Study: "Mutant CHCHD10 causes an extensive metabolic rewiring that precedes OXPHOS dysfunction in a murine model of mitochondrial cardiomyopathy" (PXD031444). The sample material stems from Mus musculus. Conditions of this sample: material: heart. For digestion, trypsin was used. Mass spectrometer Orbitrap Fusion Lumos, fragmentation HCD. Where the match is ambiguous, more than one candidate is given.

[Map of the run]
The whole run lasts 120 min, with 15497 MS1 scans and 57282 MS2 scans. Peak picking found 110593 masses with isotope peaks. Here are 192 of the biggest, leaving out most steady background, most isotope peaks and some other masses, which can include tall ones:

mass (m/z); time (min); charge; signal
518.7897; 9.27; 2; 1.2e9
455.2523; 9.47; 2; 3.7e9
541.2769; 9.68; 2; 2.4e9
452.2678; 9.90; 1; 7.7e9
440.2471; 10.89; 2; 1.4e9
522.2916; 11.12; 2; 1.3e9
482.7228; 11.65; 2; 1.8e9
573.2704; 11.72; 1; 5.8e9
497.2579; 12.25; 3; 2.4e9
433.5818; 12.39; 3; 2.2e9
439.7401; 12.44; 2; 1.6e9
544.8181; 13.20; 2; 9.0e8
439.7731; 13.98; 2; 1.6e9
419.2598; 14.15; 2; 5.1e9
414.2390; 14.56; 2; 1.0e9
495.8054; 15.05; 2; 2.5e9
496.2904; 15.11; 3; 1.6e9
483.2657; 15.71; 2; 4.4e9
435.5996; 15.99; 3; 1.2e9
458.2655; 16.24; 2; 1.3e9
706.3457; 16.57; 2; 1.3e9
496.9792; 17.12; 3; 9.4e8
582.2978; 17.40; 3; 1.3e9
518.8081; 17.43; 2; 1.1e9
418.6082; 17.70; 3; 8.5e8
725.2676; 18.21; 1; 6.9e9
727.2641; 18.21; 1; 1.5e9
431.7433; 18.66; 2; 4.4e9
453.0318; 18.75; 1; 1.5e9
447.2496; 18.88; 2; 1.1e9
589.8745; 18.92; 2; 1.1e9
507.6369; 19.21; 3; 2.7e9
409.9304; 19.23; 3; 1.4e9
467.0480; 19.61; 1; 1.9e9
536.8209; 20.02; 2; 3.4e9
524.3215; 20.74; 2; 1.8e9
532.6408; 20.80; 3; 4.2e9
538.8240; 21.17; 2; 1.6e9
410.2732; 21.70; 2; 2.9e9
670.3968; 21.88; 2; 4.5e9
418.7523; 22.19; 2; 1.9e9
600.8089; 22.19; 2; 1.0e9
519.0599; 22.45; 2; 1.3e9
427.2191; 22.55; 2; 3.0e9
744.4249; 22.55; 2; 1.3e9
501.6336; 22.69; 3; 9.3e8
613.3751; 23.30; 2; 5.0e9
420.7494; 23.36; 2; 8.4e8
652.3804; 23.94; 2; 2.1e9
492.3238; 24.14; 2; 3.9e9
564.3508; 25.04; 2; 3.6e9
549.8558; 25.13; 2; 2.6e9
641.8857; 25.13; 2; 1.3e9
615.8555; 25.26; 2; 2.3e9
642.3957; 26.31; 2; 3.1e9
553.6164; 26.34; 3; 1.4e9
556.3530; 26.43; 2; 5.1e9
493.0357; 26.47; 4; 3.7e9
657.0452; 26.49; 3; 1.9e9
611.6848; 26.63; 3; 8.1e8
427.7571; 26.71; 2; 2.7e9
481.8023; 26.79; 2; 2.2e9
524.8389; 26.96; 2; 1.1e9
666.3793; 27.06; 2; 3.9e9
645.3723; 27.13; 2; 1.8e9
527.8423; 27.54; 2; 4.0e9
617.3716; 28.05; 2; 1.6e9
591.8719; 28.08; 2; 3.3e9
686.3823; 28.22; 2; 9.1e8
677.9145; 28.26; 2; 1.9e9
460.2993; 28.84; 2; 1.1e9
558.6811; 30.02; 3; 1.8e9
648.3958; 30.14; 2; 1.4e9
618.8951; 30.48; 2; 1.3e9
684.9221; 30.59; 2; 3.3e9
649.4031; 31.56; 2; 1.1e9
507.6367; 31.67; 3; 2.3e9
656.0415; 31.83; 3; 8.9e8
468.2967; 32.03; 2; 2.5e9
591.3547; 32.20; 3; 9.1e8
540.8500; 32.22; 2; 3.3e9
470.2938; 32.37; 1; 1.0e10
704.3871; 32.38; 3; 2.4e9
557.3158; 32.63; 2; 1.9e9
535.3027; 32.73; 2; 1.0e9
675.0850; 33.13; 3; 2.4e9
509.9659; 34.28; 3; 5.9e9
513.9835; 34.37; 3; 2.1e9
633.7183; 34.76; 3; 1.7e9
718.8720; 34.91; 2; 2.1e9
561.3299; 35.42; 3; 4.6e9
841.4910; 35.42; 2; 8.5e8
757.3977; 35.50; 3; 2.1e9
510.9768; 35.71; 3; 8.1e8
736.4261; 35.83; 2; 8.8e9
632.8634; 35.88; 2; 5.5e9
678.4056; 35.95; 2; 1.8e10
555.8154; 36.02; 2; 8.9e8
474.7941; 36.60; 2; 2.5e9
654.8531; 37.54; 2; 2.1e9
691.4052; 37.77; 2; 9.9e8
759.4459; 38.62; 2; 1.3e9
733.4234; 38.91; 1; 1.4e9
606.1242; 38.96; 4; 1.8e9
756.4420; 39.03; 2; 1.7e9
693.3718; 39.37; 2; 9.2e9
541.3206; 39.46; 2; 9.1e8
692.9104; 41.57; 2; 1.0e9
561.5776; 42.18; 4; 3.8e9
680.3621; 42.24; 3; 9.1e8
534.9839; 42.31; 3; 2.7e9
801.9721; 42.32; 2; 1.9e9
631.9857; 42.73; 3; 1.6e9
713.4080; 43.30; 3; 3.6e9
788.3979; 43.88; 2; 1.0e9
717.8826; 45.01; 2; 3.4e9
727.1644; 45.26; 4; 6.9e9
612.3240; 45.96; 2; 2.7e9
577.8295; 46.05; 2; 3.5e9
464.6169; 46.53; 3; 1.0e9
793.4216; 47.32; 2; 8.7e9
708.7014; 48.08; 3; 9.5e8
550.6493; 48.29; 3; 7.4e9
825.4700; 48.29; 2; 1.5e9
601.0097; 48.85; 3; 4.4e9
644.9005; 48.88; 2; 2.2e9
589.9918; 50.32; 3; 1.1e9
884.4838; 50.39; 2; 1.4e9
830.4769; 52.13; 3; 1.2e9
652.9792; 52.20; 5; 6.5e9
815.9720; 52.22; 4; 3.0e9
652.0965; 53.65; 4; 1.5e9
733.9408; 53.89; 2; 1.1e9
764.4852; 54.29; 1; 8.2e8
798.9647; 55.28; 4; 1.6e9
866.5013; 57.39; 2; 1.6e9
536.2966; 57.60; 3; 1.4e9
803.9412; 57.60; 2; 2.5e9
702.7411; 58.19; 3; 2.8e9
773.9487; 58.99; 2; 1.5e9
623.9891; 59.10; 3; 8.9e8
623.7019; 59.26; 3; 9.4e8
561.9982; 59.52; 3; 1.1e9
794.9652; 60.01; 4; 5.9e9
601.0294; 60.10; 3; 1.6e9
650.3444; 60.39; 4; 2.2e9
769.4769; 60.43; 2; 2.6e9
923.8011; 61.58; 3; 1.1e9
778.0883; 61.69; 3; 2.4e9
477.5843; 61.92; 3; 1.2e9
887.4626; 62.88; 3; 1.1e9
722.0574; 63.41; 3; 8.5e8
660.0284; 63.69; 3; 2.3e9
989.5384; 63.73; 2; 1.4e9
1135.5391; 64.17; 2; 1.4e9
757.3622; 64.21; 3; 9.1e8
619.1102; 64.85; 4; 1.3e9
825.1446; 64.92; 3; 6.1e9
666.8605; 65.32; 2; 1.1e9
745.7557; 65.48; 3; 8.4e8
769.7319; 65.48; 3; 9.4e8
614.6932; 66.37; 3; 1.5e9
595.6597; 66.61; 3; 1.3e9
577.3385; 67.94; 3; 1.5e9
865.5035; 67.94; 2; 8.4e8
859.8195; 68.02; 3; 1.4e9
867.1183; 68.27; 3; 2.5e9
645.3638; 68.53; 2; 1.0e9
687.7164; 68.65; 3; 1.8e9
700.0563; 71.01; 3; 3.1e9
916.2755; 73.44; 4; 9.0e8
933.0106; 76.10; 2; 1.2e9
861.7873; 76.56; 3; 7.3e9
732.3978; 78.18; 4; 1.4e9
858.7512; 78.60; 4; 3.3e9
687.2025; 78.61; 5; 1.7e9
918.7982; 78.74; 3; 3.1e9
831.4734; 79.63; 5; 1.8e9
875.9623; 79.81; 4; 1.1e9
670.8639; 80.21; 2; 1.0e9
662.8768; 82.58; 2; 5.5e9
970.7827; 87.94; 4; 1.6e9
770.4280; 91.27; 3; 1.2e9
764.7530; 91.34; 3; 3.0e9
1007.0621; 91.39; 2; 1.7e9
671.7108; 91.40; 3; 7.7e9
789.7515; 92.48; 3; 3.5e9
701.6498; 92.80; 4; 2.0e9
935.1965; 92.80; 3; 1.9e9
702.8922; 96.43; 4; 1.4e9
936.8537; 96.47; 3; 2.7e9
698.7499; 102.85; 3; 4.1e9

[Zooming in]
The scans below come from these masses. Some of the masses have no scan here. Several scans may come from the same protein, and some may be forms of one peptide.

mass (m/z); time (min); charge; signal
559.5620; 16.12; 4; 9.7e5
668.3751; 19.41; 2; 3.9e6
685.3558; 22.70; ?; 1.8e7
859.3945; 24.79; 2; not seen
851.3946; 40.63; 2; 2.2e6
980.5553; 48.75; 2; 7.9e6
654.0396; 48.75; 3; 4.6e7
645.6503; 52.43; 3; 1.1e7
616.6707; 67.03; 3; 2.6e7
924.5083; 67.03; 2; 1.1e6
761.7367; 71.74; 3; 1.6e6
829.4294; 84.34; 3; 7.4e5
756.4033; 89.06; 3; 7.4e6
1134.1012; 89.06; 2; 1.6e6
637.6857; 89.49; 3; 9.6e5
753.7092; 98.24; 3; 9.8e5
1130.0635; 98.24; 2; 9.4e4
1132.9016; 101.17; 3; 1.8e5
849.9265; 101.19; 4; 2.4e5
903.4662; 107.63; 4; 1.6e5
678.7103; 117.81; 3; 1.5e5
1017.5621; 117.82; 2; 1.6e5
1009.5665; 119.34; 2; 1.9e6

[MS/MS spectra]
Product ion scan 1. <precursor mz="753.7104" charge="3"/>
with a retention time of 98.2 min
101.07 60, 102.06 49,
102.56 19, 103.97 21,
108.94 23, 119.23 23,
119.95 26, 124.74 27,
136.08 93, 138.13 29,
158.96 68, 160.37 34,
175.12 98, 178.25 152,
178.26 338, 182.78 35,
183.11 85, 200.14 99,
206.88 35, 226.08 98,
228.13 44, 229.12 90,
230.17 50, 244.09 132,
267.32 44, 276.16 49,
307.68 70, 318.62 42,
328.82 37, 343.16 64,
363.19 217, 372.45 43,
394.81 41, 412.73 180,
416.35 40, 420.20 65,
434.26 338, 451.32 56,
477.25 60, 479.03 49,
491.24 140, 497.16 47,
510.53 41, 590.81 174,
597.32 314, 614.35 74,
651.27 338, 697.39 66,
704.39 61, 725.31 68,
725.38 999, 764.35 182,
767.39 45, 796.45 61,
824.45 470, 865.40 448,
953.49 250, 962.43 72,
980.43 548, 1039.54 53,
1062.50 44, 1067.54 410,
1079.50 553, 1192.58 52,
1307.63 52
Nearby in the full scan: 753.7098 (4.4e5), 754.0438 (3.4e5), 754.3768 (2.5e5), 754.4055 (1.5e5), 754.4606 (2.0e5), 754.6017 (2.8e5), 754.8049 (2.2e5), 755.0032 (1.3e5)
ID: [+304.2071]-EYQVENIVDTLC[+57.0215]ANMR [0.99]
From: Cullin-associated NEDD8-dissociated protein 2 (Cand2, Q6ZQ73)
Ion assignments: 725.38 -> b3, 1079.50 -> y9, 980.43 -> y8, 824.45 -> b4, 865.40 -> y7, 1067.54 -> b6, 434.26 -> b1, 651.27 -> y5, 597.32 -> b2, 953.49 -> b5, 764.35 -> y6, 491.24 -> y4, 244.09 -> internal EN, 200.14 -> internal QV-CO, 226.08 -> internal EN-H2O, 175.12 -> y1, 136.08 -> Y immonium, 229.12 -> internal VE, 962.43 -> y8-H2O, 697.39 -> a3, 420.20 -> y3, 343.16 -> internal VEN, 796.45 -> a4, 101.07 -> Q immonium, 1039.54 -> a6, 1192.58 -> y10, 102.06 -> E immonium, 228.13 -> internal QV

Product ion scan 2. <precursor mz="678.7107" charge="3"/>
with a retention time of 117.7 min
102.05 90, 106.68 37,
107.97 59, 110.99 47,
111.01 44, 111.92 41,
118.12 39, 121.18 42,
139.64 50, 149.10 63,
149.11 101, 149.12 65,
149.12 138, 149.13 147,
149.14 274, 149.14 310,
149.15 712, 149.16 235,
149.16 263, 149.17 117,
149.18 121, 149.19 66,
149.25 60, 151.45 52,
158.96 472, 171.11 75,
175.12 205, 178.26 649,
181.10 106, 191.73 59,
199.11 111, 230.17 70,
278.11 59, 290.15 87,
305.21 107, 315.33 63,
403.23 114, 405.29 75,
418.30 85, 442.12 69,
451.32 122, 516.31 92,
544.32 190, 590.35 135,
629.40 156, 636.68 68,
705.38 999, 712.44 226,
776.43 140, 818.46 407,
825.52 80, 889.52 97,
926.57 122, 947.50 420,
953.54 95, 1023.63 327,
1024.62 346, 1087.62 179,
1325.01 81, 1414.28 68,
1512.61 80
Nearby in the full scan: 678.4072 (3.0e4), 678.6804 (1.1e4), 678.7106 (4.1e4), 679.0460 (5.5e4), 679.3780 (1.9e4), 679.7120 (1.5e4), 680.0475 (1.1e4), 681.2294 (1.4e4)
ID: [+304.2071]-LGDDLEPTLM[+15.9949]LLLDR [0.99]
From: Cullin-associated NEDD8-dissociated protein 2 (Cand2, Q6ZQ73)
Ion assignments: 705.38 -> b4, 947.50 -> b6, 818.46 -> b5, 1024.62 -> y9-CH4SO iso1, 1023.63 -> y9-CH4SO, 712.44 -> y6-CH4SO, 175.12 -> y1, 544.32 -> y9 2+, 1087.62 -> y9, 629.40 -> y5, 776.43 -> y6, 590.35 -> b3, 926.57 -> y8-CH4SO, 403.23 -> y3, 305.21 -> tag ion, 889.52 -> y7, 516.31 -> y4, 102.05 -> E immonium, 290.15 -> y2, 418.30 -> b1, 825.52 -> y7-CH4SO

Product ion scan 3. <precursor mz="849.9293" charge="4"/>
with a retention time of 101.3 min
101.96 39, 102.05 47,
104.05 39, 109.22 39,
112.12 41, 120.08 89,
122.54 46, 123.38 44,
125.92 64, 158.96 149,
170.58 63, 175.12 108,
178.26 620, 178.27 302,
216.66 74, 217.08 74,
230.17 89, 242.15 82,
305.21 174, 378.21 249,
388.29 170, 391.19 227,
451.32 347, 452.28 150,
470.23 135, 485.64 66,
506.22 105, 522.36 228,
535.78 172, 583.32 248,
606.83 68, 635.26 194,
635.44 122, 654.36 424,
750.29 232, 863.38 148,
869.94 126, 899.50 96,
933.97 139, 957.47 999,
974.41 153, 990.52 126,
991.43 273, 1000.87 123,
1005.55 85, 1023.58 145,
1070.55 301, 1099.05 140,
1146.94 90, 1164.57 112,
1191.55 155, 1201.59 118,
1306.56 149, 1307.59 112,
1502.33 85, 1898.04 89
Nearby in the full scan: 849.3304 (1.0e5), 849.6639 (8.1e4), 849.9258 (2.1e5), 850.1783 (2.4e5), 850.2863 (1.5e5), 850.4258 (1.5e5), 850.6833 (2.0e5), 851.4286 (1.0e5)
ID: [+304.2071]-FMATSDLMSELQK[+304.2071]DSIQLDEDSER [0.99]
From: Cullin-associated NEDD8-dissociated protein 2 (Cand2, Q6ZQ73)
Ion assignments: 957.47 -> b6, 654.36 -> b3, 1070.55 -> b7, 991.43 -> y8, 583.32 -> b2, 750.29 -> y6, 391.19 -> y3, 635.26 -> y5, 305.21 -> tag ion, 1191.55 -> y10, 974.41 -> y8-NH3, 452.28 -> b1, 863.38 -> y7, 933.97 -> y13 2+, 869.94 -> y12 2+, 990.52 -> y14 2+, 1201.59 -> b8, 175.12 -> y1, 506.22 -> y4, 120.08 -> F immonium, 242.15 -> internal LQ, 217.08 -> internal SE, 102.05 -> E immonium, 104.05 -> M immonium

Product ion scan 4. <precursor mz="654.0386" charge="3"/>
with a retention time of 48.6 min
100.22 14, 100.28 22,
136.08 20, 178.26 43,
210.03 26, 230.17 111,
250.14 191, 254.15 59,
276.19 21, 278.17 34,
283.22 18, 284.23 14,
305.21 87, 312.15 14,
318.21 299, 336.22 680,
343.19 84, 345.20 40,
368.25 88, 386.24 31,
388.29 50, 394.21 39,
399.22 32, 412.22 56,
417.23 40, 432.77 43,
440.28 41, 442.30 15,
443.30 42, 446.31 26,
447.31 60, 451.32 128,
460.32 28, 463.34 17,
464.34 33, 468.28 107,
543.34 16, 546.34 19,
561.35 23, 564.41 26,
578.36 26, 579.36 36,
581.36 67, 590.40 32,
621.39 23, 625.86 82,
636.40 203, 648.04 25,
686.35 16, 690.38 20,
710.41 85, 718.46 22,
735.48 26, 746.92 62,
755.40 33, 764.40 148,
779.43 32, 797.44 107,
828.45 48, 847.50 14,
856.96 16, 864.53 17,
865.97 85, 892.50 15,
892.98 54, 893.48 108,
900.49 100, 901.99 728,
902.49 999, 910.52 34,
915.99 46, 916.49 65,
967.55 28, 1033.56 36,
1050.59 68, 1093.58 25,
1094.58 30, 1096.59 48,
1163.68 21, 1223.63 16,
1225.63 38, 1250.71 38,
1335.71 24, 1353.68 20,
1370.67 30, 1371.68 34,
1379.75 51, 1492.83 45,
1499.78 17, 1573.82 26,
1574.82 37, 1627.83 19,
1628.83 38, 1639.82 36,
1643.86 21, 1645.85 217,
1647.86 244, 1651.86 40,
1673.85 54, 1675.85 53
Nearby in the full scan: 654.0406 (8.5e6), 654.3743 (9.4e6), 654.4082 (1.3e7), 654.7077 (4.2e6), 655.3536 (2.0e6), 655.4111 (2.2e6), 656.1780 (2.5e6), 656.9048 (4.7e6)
ID: [+304.2071]-YLESLGEEQRK[+304.2071] [0.99]
From: Nucleobindin-1 (Nucb1, Q02819)
Ion assignments: 451.32 -> y1, 468.28 -> b1, 797.44 -> b4, 368.25 -> y3 2+, 305.21 -> tag ion, 710.41 -> b3, 625.86 -> y8 2+, 1050.59 -> y6, 581.36 -> b2, 746.92 -> y10 2+, 1379.75 -> y9, 1096.59 -> b7, 1492.83 -> y10, 432.77 -> y4 2+, 440.28 -> a1, 1225.63 -> b8, 1250.71 -> y8, 1033.56 -> y6-NH3, 910.52 -> b5, 755.40 -> b10 2+, 779.43 -> b4-H2O, 590.40 -> y2-NH3, 967.55 -> b6, 735.48 -> y3, 648.04 -> precursor-H2O 3+, 718.46 -> y3-NH3, 1163.68 -> y7, 690.38 -> y9 2+, 136.08 -> Y immonium, 1353.68 -> b9, 864.53 -> y4, 847.50 -> y4-NH3

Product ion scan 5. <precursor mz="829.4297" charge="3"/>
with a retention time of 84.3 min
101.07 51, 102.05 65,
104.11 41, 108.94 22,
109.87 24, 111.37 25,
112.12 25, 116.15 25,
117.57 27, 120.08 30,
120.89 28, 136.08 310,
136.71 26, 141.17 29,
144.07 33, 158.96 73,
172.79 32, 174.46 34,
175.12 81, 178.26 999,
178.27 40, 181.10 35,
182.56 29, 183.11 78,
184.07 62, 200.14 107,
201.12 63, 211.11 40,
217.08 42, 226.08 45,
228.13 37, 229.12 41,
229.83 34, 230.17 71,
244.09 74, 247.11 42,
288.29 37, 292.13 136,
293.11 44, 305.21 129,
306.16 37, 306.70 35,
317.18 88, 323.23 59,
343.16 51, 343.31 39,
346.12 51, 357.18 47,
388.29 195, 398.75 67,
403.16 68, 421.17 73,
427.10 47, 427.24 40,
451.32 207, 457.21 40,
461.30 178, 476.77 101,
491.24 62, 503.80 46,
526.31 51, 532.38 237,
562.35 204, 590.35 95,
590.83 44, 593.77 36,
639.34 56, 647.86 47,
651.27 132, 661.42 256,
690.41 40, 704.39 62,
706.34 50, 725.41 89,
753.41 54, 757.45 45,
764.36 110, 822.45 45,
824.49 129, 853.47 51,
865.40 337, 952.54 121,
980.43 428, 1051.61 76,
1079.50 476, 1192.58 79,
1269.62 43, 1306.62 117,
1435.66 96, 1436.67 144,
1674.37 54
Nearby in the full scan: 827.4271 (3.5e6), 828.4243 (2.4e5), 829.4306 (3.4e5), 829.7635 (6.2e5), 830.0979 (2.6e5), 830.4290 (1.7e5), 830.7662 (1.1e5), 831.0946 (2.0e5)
Compared with scan 1, the neutral mass is about 227.16 Da heavier. Recurring here: scan 1's y1, y4, y5, y6, y7, y8, y9 and y10. Moved by the same mass: that scan's b1 to 661.42 (b3 here), b2 to 824.49 (b4 here), b3 to 952.54 (b5 here), b4 to 1051.61 (b6 here).
ID: VK[+304.2071]EYQVENIVDTLC[+57.0215]ANMR [0.99]
From: Cullin-associated NEDD8-dissociated protein 2 (Cand2, Q6ZQ73)
Ion assignments: 1079.50 -> y9, 980.43 -> y8, 865.40 -> y7, 136.08 -> Y immonium, 661.42 -> b3, 532.38 -> b2, 562.35 -> internal K[+304.2071]E, 1436.67 -> y12 iso1, 292.13 -> internal YQ, 651.27 -> y5, 305.21 -> tag ion, 824.49 -> b4, 952.54 -> b5, 1306.62 -> y11, 764.36 -> y6, 200.14 -> internal QV-CO, 476.77 -> b5 2+, 1435.66 -> y12, 725.41 -> internal K[+304.2071]EY, 175.12 -> y1, 1192.58 -> y10, 1051.61 -> b6, 244.09 -> internal EN, 421.17 -> internal EYQ, 403.16 -> internal EYQ-H2O, 102.05 -> E immonium, 201.12 -> internal VE-CO, 704.39 -> b9 2+, 491.24 -> y4, 639.34 -> b8-NH3 2+, 343.16 -> internal VEN, 526.31 -> b6 2+, 101.07 -> Q immonium, 853.47 -> internal K[+304.2071]EYQ, 346.12 -> internal C[+57.0215]AN, 647.86 -> b8 2+, 357.18 -> internal QVE, 226.08 -> internal EN-H2O, 293.11 -> internal EY, 590.83 -> b7 2+, 217.08 -> internal DT, 229.12 -> internal VE, 211.11 -> internal VE-H2O, 306.16 -> y2, 228.13 -> internal QV

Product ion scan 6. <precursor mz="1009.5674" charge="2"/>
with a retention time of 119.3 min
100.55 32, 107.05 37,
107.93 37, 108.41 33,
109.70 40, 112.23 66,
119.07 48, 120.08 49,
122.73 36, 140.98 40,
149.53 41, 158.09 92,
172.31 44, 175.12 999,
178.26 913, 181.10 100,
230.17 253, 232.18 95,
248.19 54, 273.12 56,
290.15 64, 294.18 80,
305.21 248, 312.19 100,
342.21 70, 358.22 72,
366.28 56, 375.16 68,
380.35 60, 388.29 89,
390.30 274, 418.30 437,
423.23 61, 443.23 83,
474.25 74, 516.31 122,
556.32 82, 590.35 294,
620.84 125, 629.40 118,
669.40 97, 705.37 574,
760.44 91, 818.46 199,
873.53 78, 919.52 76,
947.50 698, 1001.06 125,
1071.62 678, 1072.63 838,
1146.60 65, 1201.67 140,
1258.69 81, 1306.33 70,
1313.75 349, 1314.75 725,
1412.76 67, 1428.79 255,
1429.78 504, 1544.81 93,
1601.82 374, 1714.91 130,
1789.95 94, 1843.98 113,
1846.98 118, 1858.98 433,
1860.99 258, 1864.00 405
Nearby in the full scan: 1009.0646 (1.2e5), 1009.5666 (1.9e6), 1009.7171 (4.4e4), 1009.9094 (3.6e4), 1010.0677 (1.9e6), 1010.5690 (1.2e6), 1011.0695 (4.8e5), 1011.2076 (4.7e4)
Against scan 2, the neutral mass is about 15.99 Da lighter. Recurring here: scan 2's b3, b4, b5, b6, y1, y2, y4 and y5. Moved by the same mass: scan 2's y6 to 760.44, y7 to 873.53, y9 to 1071.62.
ID: [+304.2071]-LGDDLEPTLMLLLDR [0.99]
From: Cullin-associated NEDD8-dissociated protein 2 (Cand2, Q6ZQ73)
Ion assignments: 175.12 -> y1, 1072.63 -> y9 iso1, 947.50 -> b6, 1071.62 -> y9, 705.37 -> b4, 418.30 -> b1, 1313.75 -> y11, 590.35 -> b3, 390.30 -> a1, 1428.79 -> y12, 305.21 -> tag ion, 818.46 -> b5, 516.31 -> y4, 629.40 -> y5, 312.19 -> internal PTL, 669.40 -> internal PTLMLL, 158.09 -> y1-NH3, 760.44 -> y6, 443.23 -> internal PTLM, 556.32 -> internal PTLML, 1258.69 -> b9, 294.18 -> internal PTL-H2O, 873.53 -> y7, 358.22 -> internal LML, 342.21 -> internal LLD, 290.15 -> y2, 273.12 -> y2-NH3

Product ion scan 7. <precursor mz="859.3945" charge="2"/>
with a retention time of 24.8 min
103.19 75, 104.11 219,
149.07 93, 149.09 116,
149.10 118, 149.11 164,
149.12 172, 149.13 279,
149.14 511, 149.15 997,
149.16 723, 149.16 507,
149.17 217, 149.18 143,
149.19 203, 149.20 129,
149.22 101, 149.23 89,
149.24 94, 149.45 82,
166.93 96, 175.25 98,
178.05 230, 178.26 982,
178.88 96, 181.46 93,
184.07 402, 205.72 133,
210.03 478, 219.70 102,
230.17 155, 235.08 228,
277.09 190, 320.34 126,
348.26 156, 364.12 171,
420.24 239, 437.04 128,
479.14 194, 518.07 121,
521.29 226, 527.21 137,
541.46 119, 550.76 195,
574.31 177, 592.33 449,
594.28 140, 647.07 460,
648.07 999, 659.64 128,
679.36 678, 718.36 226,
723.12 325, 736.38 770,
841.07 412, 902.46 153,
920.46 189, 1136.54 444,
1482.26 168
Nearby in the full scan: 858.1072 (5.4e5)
ID: [+304.2071]-DTASGPSTDSM[+15.9949]ELS [0.99]
From: Cullin-associated NEDD8-dissociated protein 2 (Cand2, Q6ZQ73)
Ion assignments: 736.38 -> b5, 679.36 -> b4, 592.33 -> b3, 1136.54 -> b9, 420.24 -> b1, 718.36 -> b5-H2O, 521.29 -> b2, 479.14 -> internal DSM[+15.9949]E, 920.46 -> b7, 574.31 -> b3-H2O, 364.12 -> internal SM[+15.9949]E, 902.46 -> b7-H2O

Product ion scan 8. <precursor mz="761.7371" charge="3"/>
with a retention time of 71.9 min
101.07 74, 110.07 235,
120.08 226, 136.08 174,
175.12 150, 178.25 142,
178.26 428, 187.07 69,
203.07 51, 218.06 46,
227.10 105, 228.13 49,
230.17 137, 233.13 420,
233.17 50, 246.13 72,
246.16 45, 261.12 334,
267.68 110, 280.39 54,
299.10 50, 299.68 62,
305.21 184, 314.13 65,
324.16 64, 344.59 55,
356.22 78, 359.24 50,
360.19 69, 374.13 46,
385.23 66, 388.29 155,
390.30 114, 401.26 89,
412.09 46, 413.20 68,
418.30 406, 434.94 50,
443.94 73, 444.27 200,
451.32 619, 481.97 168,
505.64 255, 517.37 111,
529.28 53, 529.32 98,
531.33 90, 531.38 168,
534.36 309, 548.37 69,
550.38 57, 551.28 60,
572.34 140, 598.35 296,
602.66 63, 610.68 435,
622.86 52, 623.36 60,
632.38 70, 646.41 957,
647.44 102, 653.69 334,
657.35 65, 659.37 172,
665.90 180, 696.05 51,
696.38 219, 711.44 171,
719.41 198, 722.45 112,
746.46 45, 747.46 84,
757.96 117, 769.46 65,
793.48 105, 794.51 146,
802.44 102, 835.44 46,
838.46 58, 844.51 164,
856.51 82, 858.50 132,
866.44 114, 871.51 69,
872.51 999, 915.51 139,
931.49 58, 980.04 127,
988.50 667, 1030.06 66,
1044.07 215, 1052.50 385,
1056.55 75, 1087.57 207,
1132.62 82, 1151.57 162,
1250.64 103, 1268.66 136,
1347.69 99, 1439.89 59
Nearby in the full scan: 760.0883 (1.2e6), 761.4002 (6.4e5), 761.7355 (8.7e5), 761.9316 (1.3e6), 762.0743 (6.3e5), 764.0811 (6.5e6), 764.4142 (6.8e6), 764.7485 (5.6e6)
ID: [+304.2071]-LLDPEPYVGEM[+15.9949]STATLAR [0.99]
From: Cullin-associated NEDD8-dissociated protein 2 (Cand2, Q6ZQ73)
Ion assignments: 872.51 -> b5, 646.41 -> b3, 988.50 -> y10-CH4SO, 418.30 -> b1, 1052.50 -> y10, 1087.57 -> y11-CH4SO, 719.41 -> y7, 305.21 -> tag ion, 136.08 -> Y immonium, 531.38 -> b2, 844.51 -> a5, 1151.57 -> y11, 175.12 -> y1, 866.44 -> y8, 390.30 -> a1, 1250.64 -> y12-CH4SO, 802.44 -> y8-CH4SO, 1347.69 -> y13-CH4SO, 531.33 -> y5, 1132.62 -> b7, 632.38 -> y6, 360.19 -> internal PYV, 324.16 -> internal PEP, 931.49 -> y9-CH4SO, 359.24 -> y3, 246.16 -> y2

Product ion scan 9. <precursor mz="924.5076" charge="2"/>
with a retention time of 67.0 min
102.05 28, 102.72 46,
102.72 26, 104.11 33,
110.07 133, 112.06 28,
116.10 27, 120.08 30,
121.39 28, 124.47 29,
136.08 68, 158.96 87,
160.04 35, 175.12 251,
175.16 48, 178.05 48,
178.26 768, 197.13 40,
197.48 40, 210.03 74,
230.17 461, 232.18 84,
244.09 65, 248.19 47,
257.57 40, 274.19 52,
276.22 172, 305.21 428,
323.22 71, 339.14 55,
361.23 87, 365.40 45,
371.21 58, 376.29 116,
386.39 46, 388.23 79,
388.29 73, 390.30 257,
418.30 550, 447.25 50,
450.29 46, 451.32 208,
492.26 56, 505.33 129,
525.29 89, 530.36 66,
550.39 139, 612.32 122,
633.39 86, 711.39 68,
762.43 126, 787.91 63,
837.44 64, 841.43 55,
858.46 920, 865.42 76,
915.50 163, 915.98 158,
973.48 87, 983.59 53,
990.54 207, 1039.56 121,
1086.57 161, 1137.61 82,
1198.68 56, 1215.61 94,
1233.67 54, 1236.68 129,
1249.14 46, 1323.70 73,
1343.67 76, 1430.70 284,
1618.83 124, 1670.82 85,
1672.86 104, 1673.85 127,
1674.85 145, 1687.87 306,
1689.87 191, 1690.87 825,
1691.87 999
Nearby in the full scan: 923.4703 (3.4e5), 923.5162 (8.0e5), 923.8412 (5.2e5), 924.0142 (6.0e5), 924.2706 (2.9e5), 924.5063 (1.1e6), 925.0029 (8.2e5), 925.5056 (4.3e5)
ID: [+304.2071]-LSQELDFVSHNVR [0.90]
From: Nucleobindin-1 (Nucb1, Q02819)
Ion assignments: 858.46 -> y7, 418.30 -> b1, 305.21 -> tag ion, 1430.70 -> y12, 390.30 -> a1, 175.12 -> y1, 990.54 -> b6, 915.50 -> precursor-H2O 2+, 1086.57 -> y9, 915.98 -> precursor-NH3 2+, 110.07 -> H immonium, 1236.68 -> b8, 505.33 -> b2, 762.43 -> b4, 612.32 -> y5, 1215.61 -> y10, 525.29 -> y4, 973.48 -> y8, 633.39 -> b3, 1137.61 -> b7, 388.23 -> y3, 1343.67 -> y11, 1323.70 -> b9, 711.39 -> y6, 837.44 -> b12 2+, 787.91 -> b11 2+, 371.21 -> y3-NH3, 339.14 -> internal SHN, 841.43 -> y7-NH3, 274.19 -> y2, 120.08 -> F immonium, 102.05 -> E immonium

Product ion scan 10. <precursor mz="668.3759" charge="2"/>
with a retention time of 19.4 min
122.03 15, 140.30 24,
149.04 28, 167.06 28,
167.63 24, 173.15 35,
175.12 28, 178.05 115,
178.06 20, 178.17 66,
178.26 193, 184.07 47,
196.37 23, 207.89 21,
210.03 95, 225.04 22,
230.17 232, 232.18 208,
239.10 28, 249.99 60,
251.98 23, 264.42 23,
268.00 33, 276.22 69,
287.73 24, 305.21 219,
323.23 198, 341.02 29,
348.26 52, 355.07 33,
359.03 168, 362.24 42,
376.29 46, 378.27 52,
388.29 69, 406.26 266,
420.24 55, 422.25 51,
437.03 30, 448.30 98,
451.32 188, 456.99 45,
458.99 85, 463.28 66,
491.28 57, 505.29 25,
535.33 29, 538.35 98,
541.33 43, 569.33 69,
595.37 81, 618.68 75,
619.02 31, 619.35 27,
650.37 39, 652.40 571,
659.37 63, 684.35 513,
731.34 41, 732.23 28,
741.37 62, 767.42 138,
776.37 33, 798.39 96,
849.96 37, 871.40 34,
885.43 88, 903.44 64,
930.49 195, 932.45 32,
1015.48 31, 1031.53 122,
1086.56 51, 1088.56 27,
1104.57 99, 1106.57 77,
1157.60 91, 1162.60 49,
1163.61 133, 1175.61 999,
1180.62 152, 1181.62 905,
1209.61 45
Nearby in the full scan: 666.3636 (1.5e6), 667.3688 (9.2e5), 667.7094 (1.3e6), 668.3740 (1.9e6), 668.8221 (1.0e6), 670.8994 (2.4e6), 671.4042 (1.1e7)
ID: [+304.2071]-TYDGSGK[+304.2071] [0.40]; else [+304.2071]-TYGDSGK[+304.2071] [0.25]; else [+304.2071]-TYGDGSK[+304.2071] [0.05]; else something else [0.30]
Ion assignments under the best match: 652.40 -> y4, 684.35 -> b3, 406.26 -> b1, 305.21 -> tag ion, 930.49 -> y6, 451.32 -> y1, 767.42 -> y5, 885.43 -> b6, 595.37 -> y3, 569.33 -> b2, 659.37 -> precursor-H2O 2+, 741.37 -> b4, 378.27 -> a1, 541.33 -> a2

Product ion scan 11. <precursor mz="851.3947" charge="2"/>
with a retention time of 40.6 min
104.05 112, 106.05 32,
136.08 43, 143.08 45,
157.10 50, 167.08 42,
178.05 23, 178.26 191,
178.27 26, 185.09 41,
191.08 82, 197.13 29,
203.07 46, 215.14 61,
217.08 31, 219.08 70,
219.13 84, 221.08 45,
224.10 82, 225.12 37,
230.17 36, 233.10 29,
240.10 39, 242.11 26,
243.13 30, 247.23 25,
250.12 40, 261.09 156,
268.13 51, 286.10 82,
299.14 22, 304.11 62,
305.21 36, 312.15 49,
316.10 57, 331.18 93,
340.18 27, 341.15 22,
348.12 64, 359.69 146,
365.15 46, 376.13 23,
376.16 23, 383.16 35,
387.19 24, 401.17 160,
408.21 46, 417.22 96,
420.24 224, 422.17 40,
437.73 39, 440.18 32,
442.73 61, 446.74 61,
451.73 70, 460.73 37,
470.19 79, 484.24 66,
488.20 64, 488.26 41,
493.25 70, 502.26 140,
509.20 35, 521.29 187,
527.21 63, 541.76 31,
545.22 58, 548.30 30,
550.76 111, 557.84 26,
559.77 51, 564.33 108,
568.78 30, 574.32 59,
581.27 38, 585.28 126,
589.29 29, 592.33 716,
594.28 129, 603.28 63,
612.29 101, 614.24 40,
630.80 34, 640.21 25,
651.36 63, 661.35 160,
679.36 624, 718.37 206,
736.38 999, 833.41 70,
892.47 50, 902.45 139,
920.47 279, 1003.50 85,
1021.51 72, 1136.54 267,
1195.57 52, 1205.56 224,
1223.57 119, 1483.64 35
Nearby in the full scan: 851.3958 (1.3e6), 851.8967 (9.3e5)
Relative to scan 7, this peptide measures about 16.00 Da lighter. Shared peaks include scan 7's b1, b2, b3, b4, b5, b7 and b9.
ID: [+304.2071]-DTASGPSTDSMELS [0.99]
From: Cullin-associated NEDD8-dissociated protein 2 (Cand2, Q6ZQ73)
Ion assignments: 736.38 -> b5, 592.33 -> b3, 679.36 -> b4, 920.47 -> b7, 1136.54 -> b9, 1205.56 -> b10-H2O, 420.24 -> b1, 718.37 -> b5-H2O, 521.29 -> b2, 401.17 -> internal PSTD, 661.35 -> b4-H2O, 261.09 -> internal ME, 902.45 -> b7-H2O, 1223.57 -> b10, 104.05 -> M immonium, 564.33 -> a3, 1003.50 -> b8-H2O, 219.13 -> y2, 286.10 -> internal STD-H2O, 224.10 -> internal SGP-H2O, 191.08 -> internal SM-CO, 1021.51 -> b8, 219.08 -> internal SM, 488.20 -> internal PSTDS, 348.12 -> internal SME, 651.36 -> a4, 304.11 -> internal STD, 215.14 -> internal EL-CO, 574.32 -> b3-H2O, 1195.57 -> a10, 157.10 -> internal PS-CO, 892.47 -> a7, 203.07 -> internal DS, 167.08 -> internal PS-H2O, 185.09 -> internal PS, 225.12 -> internal EL-H2O, 305.21 -> tag ion, 106.05 -> y1, 217.08 -> internal TD, 243.13 -> internal EL, 233.10 -> internal ME-CO, 242.11 -> internal SGP

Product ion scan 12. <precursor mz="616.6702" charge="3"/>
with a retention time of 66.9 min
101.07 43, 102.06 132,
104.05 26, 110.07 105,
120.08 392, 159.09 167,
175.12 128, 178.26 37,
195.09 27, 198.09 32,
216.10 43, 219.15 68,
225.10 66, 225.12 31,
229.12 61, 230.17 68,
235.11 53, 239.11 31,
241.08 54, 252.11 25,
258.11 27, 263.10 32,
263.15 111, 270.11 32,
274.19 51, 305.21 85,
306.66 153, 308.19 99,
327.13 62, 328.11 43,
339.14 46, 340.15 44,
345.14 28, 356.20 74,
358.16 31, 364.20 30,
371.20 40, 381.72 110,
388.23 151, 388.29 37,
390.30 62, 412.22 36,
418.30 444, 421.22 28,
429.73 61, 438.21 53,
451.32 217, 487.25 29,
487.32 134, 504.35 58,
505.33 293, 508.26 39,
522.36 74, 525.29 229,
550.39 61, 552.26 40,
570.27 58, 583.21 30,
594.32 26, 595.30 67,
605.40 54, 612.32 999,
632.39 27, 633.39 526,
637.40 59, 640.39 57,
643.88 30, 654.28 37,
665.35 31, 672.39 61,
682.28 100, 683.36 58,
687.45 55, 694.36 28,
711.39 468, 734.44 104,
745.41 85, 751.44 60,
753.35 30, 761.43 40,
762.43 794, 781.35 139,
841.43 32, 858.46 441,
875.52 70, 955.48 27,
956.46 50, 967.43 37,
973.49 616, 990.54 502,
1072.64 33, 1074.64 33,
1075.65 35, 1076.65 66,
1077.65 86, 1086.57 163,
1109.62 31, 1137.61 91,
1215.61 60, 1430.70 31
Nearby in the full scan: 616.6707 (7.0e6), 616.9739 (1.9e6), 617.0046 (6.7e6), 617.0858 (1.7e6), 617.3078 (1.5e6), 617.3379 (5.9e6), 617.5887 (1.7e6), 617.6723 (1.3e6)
The same neutral mass as scan 9, at another charge and at about the same time. The peaks in common include that scan's y4, y5, y6, y7, y8, y9, y10 and y12.
ID: [+304.2071]-LSQELDFVSHNVR [0.99]
From: Nucleobindin-1 (Nucb1, Q02819)
Ion assignments: 612.32 -> y5, 762.43 -> b4, 973.49 -> y8, 633.39 -> b3, 990.54 -> b6, 711.39 -> y6, 418.30 -> b1, 858.46 -> y7, 120.08 -> F immonium, 505.33 -> b2, 525.29 -> y4, 1086.57 -> y9, 306.66 -> y5 2+, 388.23 -> y3, 487.32 -> b2-H2O, 102.06 -> E immonium, 175.12 -> y1, 263.15 -> y4 2+, 110.07 -> H immonium, 734.44 -> a4, 1137.61 -> b7, 305.21 -> tag ion, 745.41 -> b4-NH3, 356.20 -> y6 2+, 875.52 -> b5, 595.30 -> y5-NH3, 225.10 -> internal SH, 327.13 -> internal SQE-H2O, 390.30 -> a1, 229.12 -> internal LD, 429.73 -> y7 2+, 1215.61 -> y10, 605.40 -> a3, 438.21 -> internal VSHN, 235.11 -> internal DF-CO, 274.19 -> y2, 956.46 -> y8-NH3, 339.14 -> internal SHN, 340.15 -> internal ELD-H2O, 216.10 -> internal SQ, 101.07 -> Q immonium, 371.20 -> y3-NH3, 508.26 -> y4-NH3, 841.43 -> y7-NH3, 263.10 -> internal DF, 198.09 -> internal SQ-H2O, 358.16 -> internal ELD, 1109.62 -> a7, 1430.70 -> y12, 487.25 -> y8 2+, 421.22 -> y7-NH3 2+, 694.36 -> y6-NH3, 345.14 -> internal SQE, 258.11 -> internal QE, 955.48 -> y8-H2O, 594.32 -> y5-H2O, 252.11 -> internal HN

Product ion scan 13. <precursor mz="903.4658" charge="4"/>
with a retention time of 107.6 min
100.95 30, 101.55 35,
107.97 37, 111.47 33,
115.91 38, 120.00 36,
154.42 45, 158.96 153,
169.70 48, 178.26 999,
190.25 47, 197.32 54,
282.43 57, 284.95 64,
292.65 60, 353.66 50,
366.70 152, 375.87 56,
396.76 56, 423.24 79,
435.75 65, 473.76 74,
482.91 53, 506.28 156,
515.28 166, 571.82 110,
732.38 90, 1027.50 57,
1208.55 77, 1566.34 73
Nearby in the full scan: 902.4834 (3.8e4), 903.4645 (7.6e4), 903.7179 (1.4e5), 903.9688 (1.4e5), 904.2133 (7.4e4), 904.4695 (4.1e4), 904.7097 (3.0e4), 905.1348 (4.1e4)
ID: [+304.2071]-SNPELTTLFESIQK[+304.2071]DTASGPSTDSM[+15.9949]ELS isolated at M+1 [0.50]; else [+304.2071]-SNPELTTLFESIQK[+304.2071]DTASGP[+15.9949]STDSMELS isolated at M+1 [0.05]; else something else [0.45]
From: Cullin-associated NEDD8-dissociated protein 2 (Cand2, Q6ZQ73), if the peptide is right
Ion assignments under the best match: 506.28 -> b2, 732.38 -> b4

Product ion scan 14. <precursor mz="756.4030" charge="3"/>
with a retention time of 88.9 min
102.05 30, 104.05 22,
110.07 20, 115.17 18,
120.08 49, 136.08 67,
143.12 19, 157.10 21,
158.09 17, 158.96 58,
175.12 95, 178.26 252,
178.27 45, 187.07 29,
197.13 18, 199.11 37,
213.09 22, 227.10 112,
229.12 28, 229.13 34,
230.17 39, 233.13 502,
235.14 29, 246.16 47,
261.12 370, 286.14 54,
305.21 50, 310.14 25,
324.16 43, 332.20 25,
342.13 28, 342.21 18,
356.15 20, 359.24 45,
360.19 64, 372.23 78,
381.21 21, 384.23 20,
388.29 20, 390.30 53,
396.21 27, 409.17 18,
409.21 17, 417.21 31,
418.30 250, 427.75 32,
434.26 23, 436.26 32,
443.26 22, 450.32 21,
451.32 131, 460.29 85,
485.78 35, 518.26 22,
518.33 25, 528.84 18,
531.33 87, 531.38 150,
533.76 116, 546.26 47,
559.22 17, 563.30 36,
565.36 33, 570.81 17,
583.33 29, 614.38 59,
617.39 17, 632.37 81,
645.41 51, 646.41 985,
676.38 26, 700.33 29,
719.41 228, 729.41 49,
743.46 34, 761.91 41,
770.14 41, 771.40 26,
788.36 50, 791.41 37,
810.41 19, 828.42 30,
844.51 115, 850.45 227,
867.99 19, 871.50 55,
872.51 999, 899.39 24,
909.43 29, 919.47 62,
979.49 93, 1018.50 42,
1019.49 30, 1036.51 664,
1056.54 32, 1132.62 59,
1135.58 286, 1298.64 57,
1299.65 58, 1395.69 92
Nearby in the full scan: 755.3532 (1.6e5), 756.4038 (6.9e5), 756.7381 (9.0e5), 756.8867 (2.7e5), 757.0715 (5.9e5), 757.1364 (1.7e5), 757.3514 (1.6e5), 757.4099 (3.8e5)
Compared with scan 8, this peptide measures about 16.00 Da lighter. The peaks in common include that scan's b5, b7, y1, y2, y3, y5, y6 and y7. Shifted by that mass: that scan's y8 to 850.45, y10 to 1036.51, y11 to 1135.58.
ID: [+304.2071]-LLDPEPYVGEMSTATLAR [0.99]
From: Cullin-associated NEDD8-dissociated protein 2 (Cand2, Q6ZQ73)
Ion assignments: 872.51 -> b5, 646.41 -> b3, 1036.51 -> y10, 233.13 -> internal PY-CO, 261.12 -> internal PY, 1135.58 -> y11, 418.30 -> b1, 719.41 -> y7, 850.45 -> y8, 531.38 -> b2, 844.51 -> a5, 227.10 -> internal PE, 175.12 -> y1, 979.49 -> y9, 1395.69 -> y13, 531.33 -> y5, 460.29 -> y4, 632.37 -> y6, 136.08 -> Y immonium, 360.19 -> internal PYV, 1132.62 -> b7, 1299.65 -> y12 iso1, 1298.64 -> y12, 286.14 -> internal VGE, 390.30 -> a1, 305.21 -> tag ion, 246.16 -> y2, 546.26 -> internal PYVGE, 359.24 -> y3, 324.16 -> internal PEP, 1018.50 -> y10-H2O, 199.11 -> internal PE-CO, 743.46 -> b4, 229.13 -> y2-NH3, 417.21 -> y8-NH3 2+, 102.05 -> E immonium, 1019.49 -> y10-NH3, 187.07 -> internal GE, 342.13 -> internal DPE, 229.12 -> internal LD, 213.09 -> internal DP, 104.05 -> M immonium, 443.26 -> y4-NH3, 157.10 -> internal VG, 342.21 -> y3-NH3, 158.09 -> y1-NH3

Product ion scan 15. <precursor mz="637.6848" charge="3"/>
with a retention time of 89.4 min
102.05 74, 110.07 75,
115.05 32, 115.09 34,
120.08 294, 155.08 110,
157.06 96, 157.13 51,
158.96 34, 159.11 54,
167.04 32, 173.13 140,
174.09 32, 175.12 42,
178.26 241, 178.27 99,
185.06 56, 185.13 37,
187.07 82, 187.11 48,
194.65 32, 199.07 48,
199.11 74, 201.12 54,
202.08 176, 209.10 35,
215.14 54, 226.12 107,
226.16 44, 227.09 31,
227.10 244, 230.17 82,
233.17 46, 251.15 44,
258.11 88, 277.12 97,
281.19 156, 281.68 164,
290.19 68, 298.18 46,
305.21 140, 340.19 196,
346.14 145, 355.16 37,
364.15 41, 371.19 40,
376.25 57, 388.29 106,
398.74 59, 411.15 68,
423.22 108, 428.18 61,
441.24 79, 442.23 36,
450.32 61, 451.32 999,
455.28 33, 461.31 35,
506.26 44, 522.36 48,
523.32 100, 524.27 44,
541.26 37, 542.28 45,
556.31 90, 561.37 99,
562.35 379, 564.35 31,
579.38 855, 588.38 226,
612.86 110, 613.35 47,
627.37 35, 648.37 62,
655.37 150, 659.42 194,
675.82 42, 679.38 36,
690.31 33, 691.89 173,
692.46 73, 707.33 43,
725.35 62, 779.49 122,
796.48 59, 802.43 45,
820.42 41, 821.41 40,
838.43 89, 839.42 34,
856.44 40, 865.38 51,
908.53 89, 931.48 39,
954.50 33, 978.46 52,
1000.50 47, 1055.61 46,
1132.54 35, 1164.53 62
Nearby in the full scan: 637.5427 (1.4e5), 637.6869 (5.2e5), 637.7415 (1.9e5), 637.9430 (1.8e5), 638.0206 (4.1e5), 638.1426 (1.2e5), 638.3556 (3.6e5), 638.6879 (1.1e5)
ID: SNPELTTLFESIQK[+304.2071] [0.99]
From: Cullin-associated NEDD8-dissociated protein 2 (Cand2, Q6ZQ73)
Ion assignments: 451.32 -> y1, 579.38 -> y2, 562.35 -> y2-NH3, 120.08 -> F immonium, 340.19 -> internal PEL, 202.08 -> b2, 281.68 -> y2-NH3 2+, 655.37 -> internal PELTTL, 346.14 -> internal FES-H2O, 305.21 -> tag ion, 779.49 -> y4, 561.37 -> y2-H2O, 908.53 -> y5, 838.43 -> b8-H2O, 441.24 -> internal PELT, 102.05 -> E immonium, 692.46 -> y3, 290.19 -> y2 2+, 411.15 -> b4-NH3, 725.35 -> b7-H2O, 428.18 -> b4, 185.06 -> b2-NH3, 1055.61 -> y6, 542.28 -> internal PELTT, 226.16 -> y1 2+, 364.15 -> internal FES, 856.44 -> b8, 541.26 -> b5, 174.09 -> a2

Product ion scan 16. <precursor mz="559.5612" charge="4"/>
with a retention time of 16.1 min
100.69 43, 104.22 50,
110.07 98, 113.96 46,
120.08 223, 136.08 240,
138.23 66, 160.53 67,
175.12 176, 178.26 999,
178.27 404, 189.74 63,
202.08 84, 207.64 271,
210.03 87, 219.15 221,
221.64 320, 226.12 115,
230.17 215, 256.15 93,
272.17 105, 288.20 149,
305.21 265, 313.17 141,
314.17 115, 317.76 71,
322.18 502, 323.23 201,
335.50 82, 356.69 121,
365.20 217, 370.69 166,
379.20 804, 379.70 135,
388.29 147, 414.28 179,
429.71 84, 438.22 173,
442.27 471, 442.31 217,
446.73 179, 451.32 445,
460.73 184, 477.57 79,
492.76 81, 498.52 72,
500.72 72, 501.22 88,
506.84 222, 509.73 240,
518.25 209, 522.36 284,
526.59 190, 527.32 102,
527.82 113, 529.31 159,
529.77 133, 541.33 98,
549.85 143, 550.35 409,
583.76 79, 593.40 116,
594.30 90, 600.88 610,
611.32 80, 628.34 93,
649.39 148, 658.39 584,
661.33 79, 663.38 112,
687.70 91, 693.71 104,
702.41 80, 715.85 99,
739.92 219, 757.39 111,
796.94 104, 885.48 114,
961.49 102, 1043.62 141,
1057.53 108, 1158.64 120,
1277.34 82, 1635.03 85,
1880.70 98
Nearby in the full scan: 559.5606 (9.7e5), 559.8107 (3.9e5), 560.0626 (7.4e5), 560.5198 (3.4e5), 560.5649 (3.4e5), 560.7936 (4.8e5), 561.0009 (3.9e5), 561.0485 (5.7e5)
ID: [+304.2071]-HSNNYDTSEK[+304.2071]K[+304.2071] [0.99]
From: Inositol polyphosphate 5-phosphatase K (Inpp5k, Q8C5L6)
Ion assignments: 379.20 -> b4 2+, 600.88 -> y5 2+, 658.39 -> y6 2+, 322.18 -> b3 2+, 442.27 -> b1, 451.32 -> y1, 550.35 -> y4 2+, 221.64 -> b1 2+, 305.21 -> tag ion, 509.73 -> b6-NH3 2+, 136.08 -> Y immonium, 506.84 -> y3 2+, 739.92 -> y7 2+, 442.31 -> y2 2+, 518.25 -> b6 2+, 460.73 -> b5 2+, 414.28 -> a1, 370.69 -> b4-NH3 2+, 529.31 -> b2, 649.39 -> y6-H2O 2+, 313.17 -> b3-H2O 2+, 757.39 -> b4, 796.94 -> y8 2+, 110.07 -> H immonium, 256.15 -> b2-H2O 2+, 202.08 -> internal SN

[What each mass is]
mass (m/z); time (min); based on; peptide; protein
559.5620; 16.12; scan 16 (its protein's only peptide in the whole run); [+304.2071]-HSNNYDTSEK[+304.2071]K[+304.2071]; Inpp5k (rests on one peptide)
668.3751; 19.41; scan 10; [+304.2071]-TYDGSGK[+304.2071] (only a guess); -
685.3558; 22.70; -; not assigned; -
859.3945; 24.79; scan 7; [+304.2071]-DTASGPSTDSM[+15.9949]ELS; Cand2
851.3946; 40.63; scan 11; [+304.2071]-DTASGPSTDSMELS; Cand2
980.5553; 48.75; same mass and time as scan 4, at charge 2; [+304.2071]-YLESLGEEQRK[+304.2071]; Nucb1
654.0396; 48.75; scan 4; [+304.2071]-YLESLGEEQRK[+304.2071]; Nucb1
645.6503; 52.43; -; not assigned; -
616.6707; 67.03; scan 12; [+304.2071]-LSQELDFVSHNVR; Nucb1
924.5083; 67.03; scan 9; [+304.2071]-LSQELDFVSHNVR; Nucb1
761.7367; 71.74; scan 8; [+304.2071]-LLDPEPYVGEM[+15.9949]STATLAR; Cand2
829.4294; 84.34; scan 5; VK[+304.2071]EYQVENIVDTLC[+57.0215]ANMR; Cand2
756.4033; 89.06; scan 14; [+304.2071]-LLDPEPYVGEMSTATLAR; Cand2
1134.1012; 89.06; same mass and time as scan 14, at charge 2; [+304.2071]-LLDPEPYVGEMSTATLAR; Cand2
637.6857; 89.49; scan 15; SNPELTTLFESIQK[+304.2071]; Cand2
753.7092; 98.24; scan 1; [+304.2071]-EYQVENIVDTLC[+57.0215]ANMR; Cand2
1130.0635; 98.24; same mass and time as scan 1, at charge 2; [+304.2071]-EYQVENIVDTLC[+57.0215]ANMR; Cand2
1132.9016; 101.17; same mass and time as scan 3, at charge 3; [+304.2071]-FMATSDLMSELQK[+304.2071]DSIQLDEDSER; Cand2
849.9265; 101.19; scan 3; [+304.2071]-FMATSDLMSELQK[+304.2071]DSIQLDEDSER; Cand2
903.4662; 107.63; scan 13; [+304.2071]-SNPELTTLFESIQK[+304.2071]DTASGPSTDSM[+15.9949]ELS isolated at M+1 (uncertain); Cand2, if the peptide is right
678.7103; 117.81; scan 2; [+304.2071]-LGDDLEPTLM[+15.9949]LLLDR; Cand2
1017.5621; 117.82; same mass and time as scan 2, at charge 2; [+304.2071]-LGDDLEPTLM[+15.9949]LLLDR; Cand2
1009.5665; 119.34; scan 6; [+304.2071]-LGDDLEPTLMLLLDR; Cand2

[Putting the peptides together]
- Scans 1, 2, 3, 5, 6, 7, 8, 11, 14 and 15: 7 peptides of Cullin-associated NEDD8-dissociated protein 2 (Cand2, Q6ZQ73). These scans cover residues 24-47, 79-96, 559-576, 605-619 and 1208-1235 of its 1235 residues. Scan 13 may belong here too.
- Scans 4, 9 and 12: 2 peptides of Nucleobindin-1 (Nucb1, Q02819). These scans cover residues 84-96 and 189-199 of its 459 residues.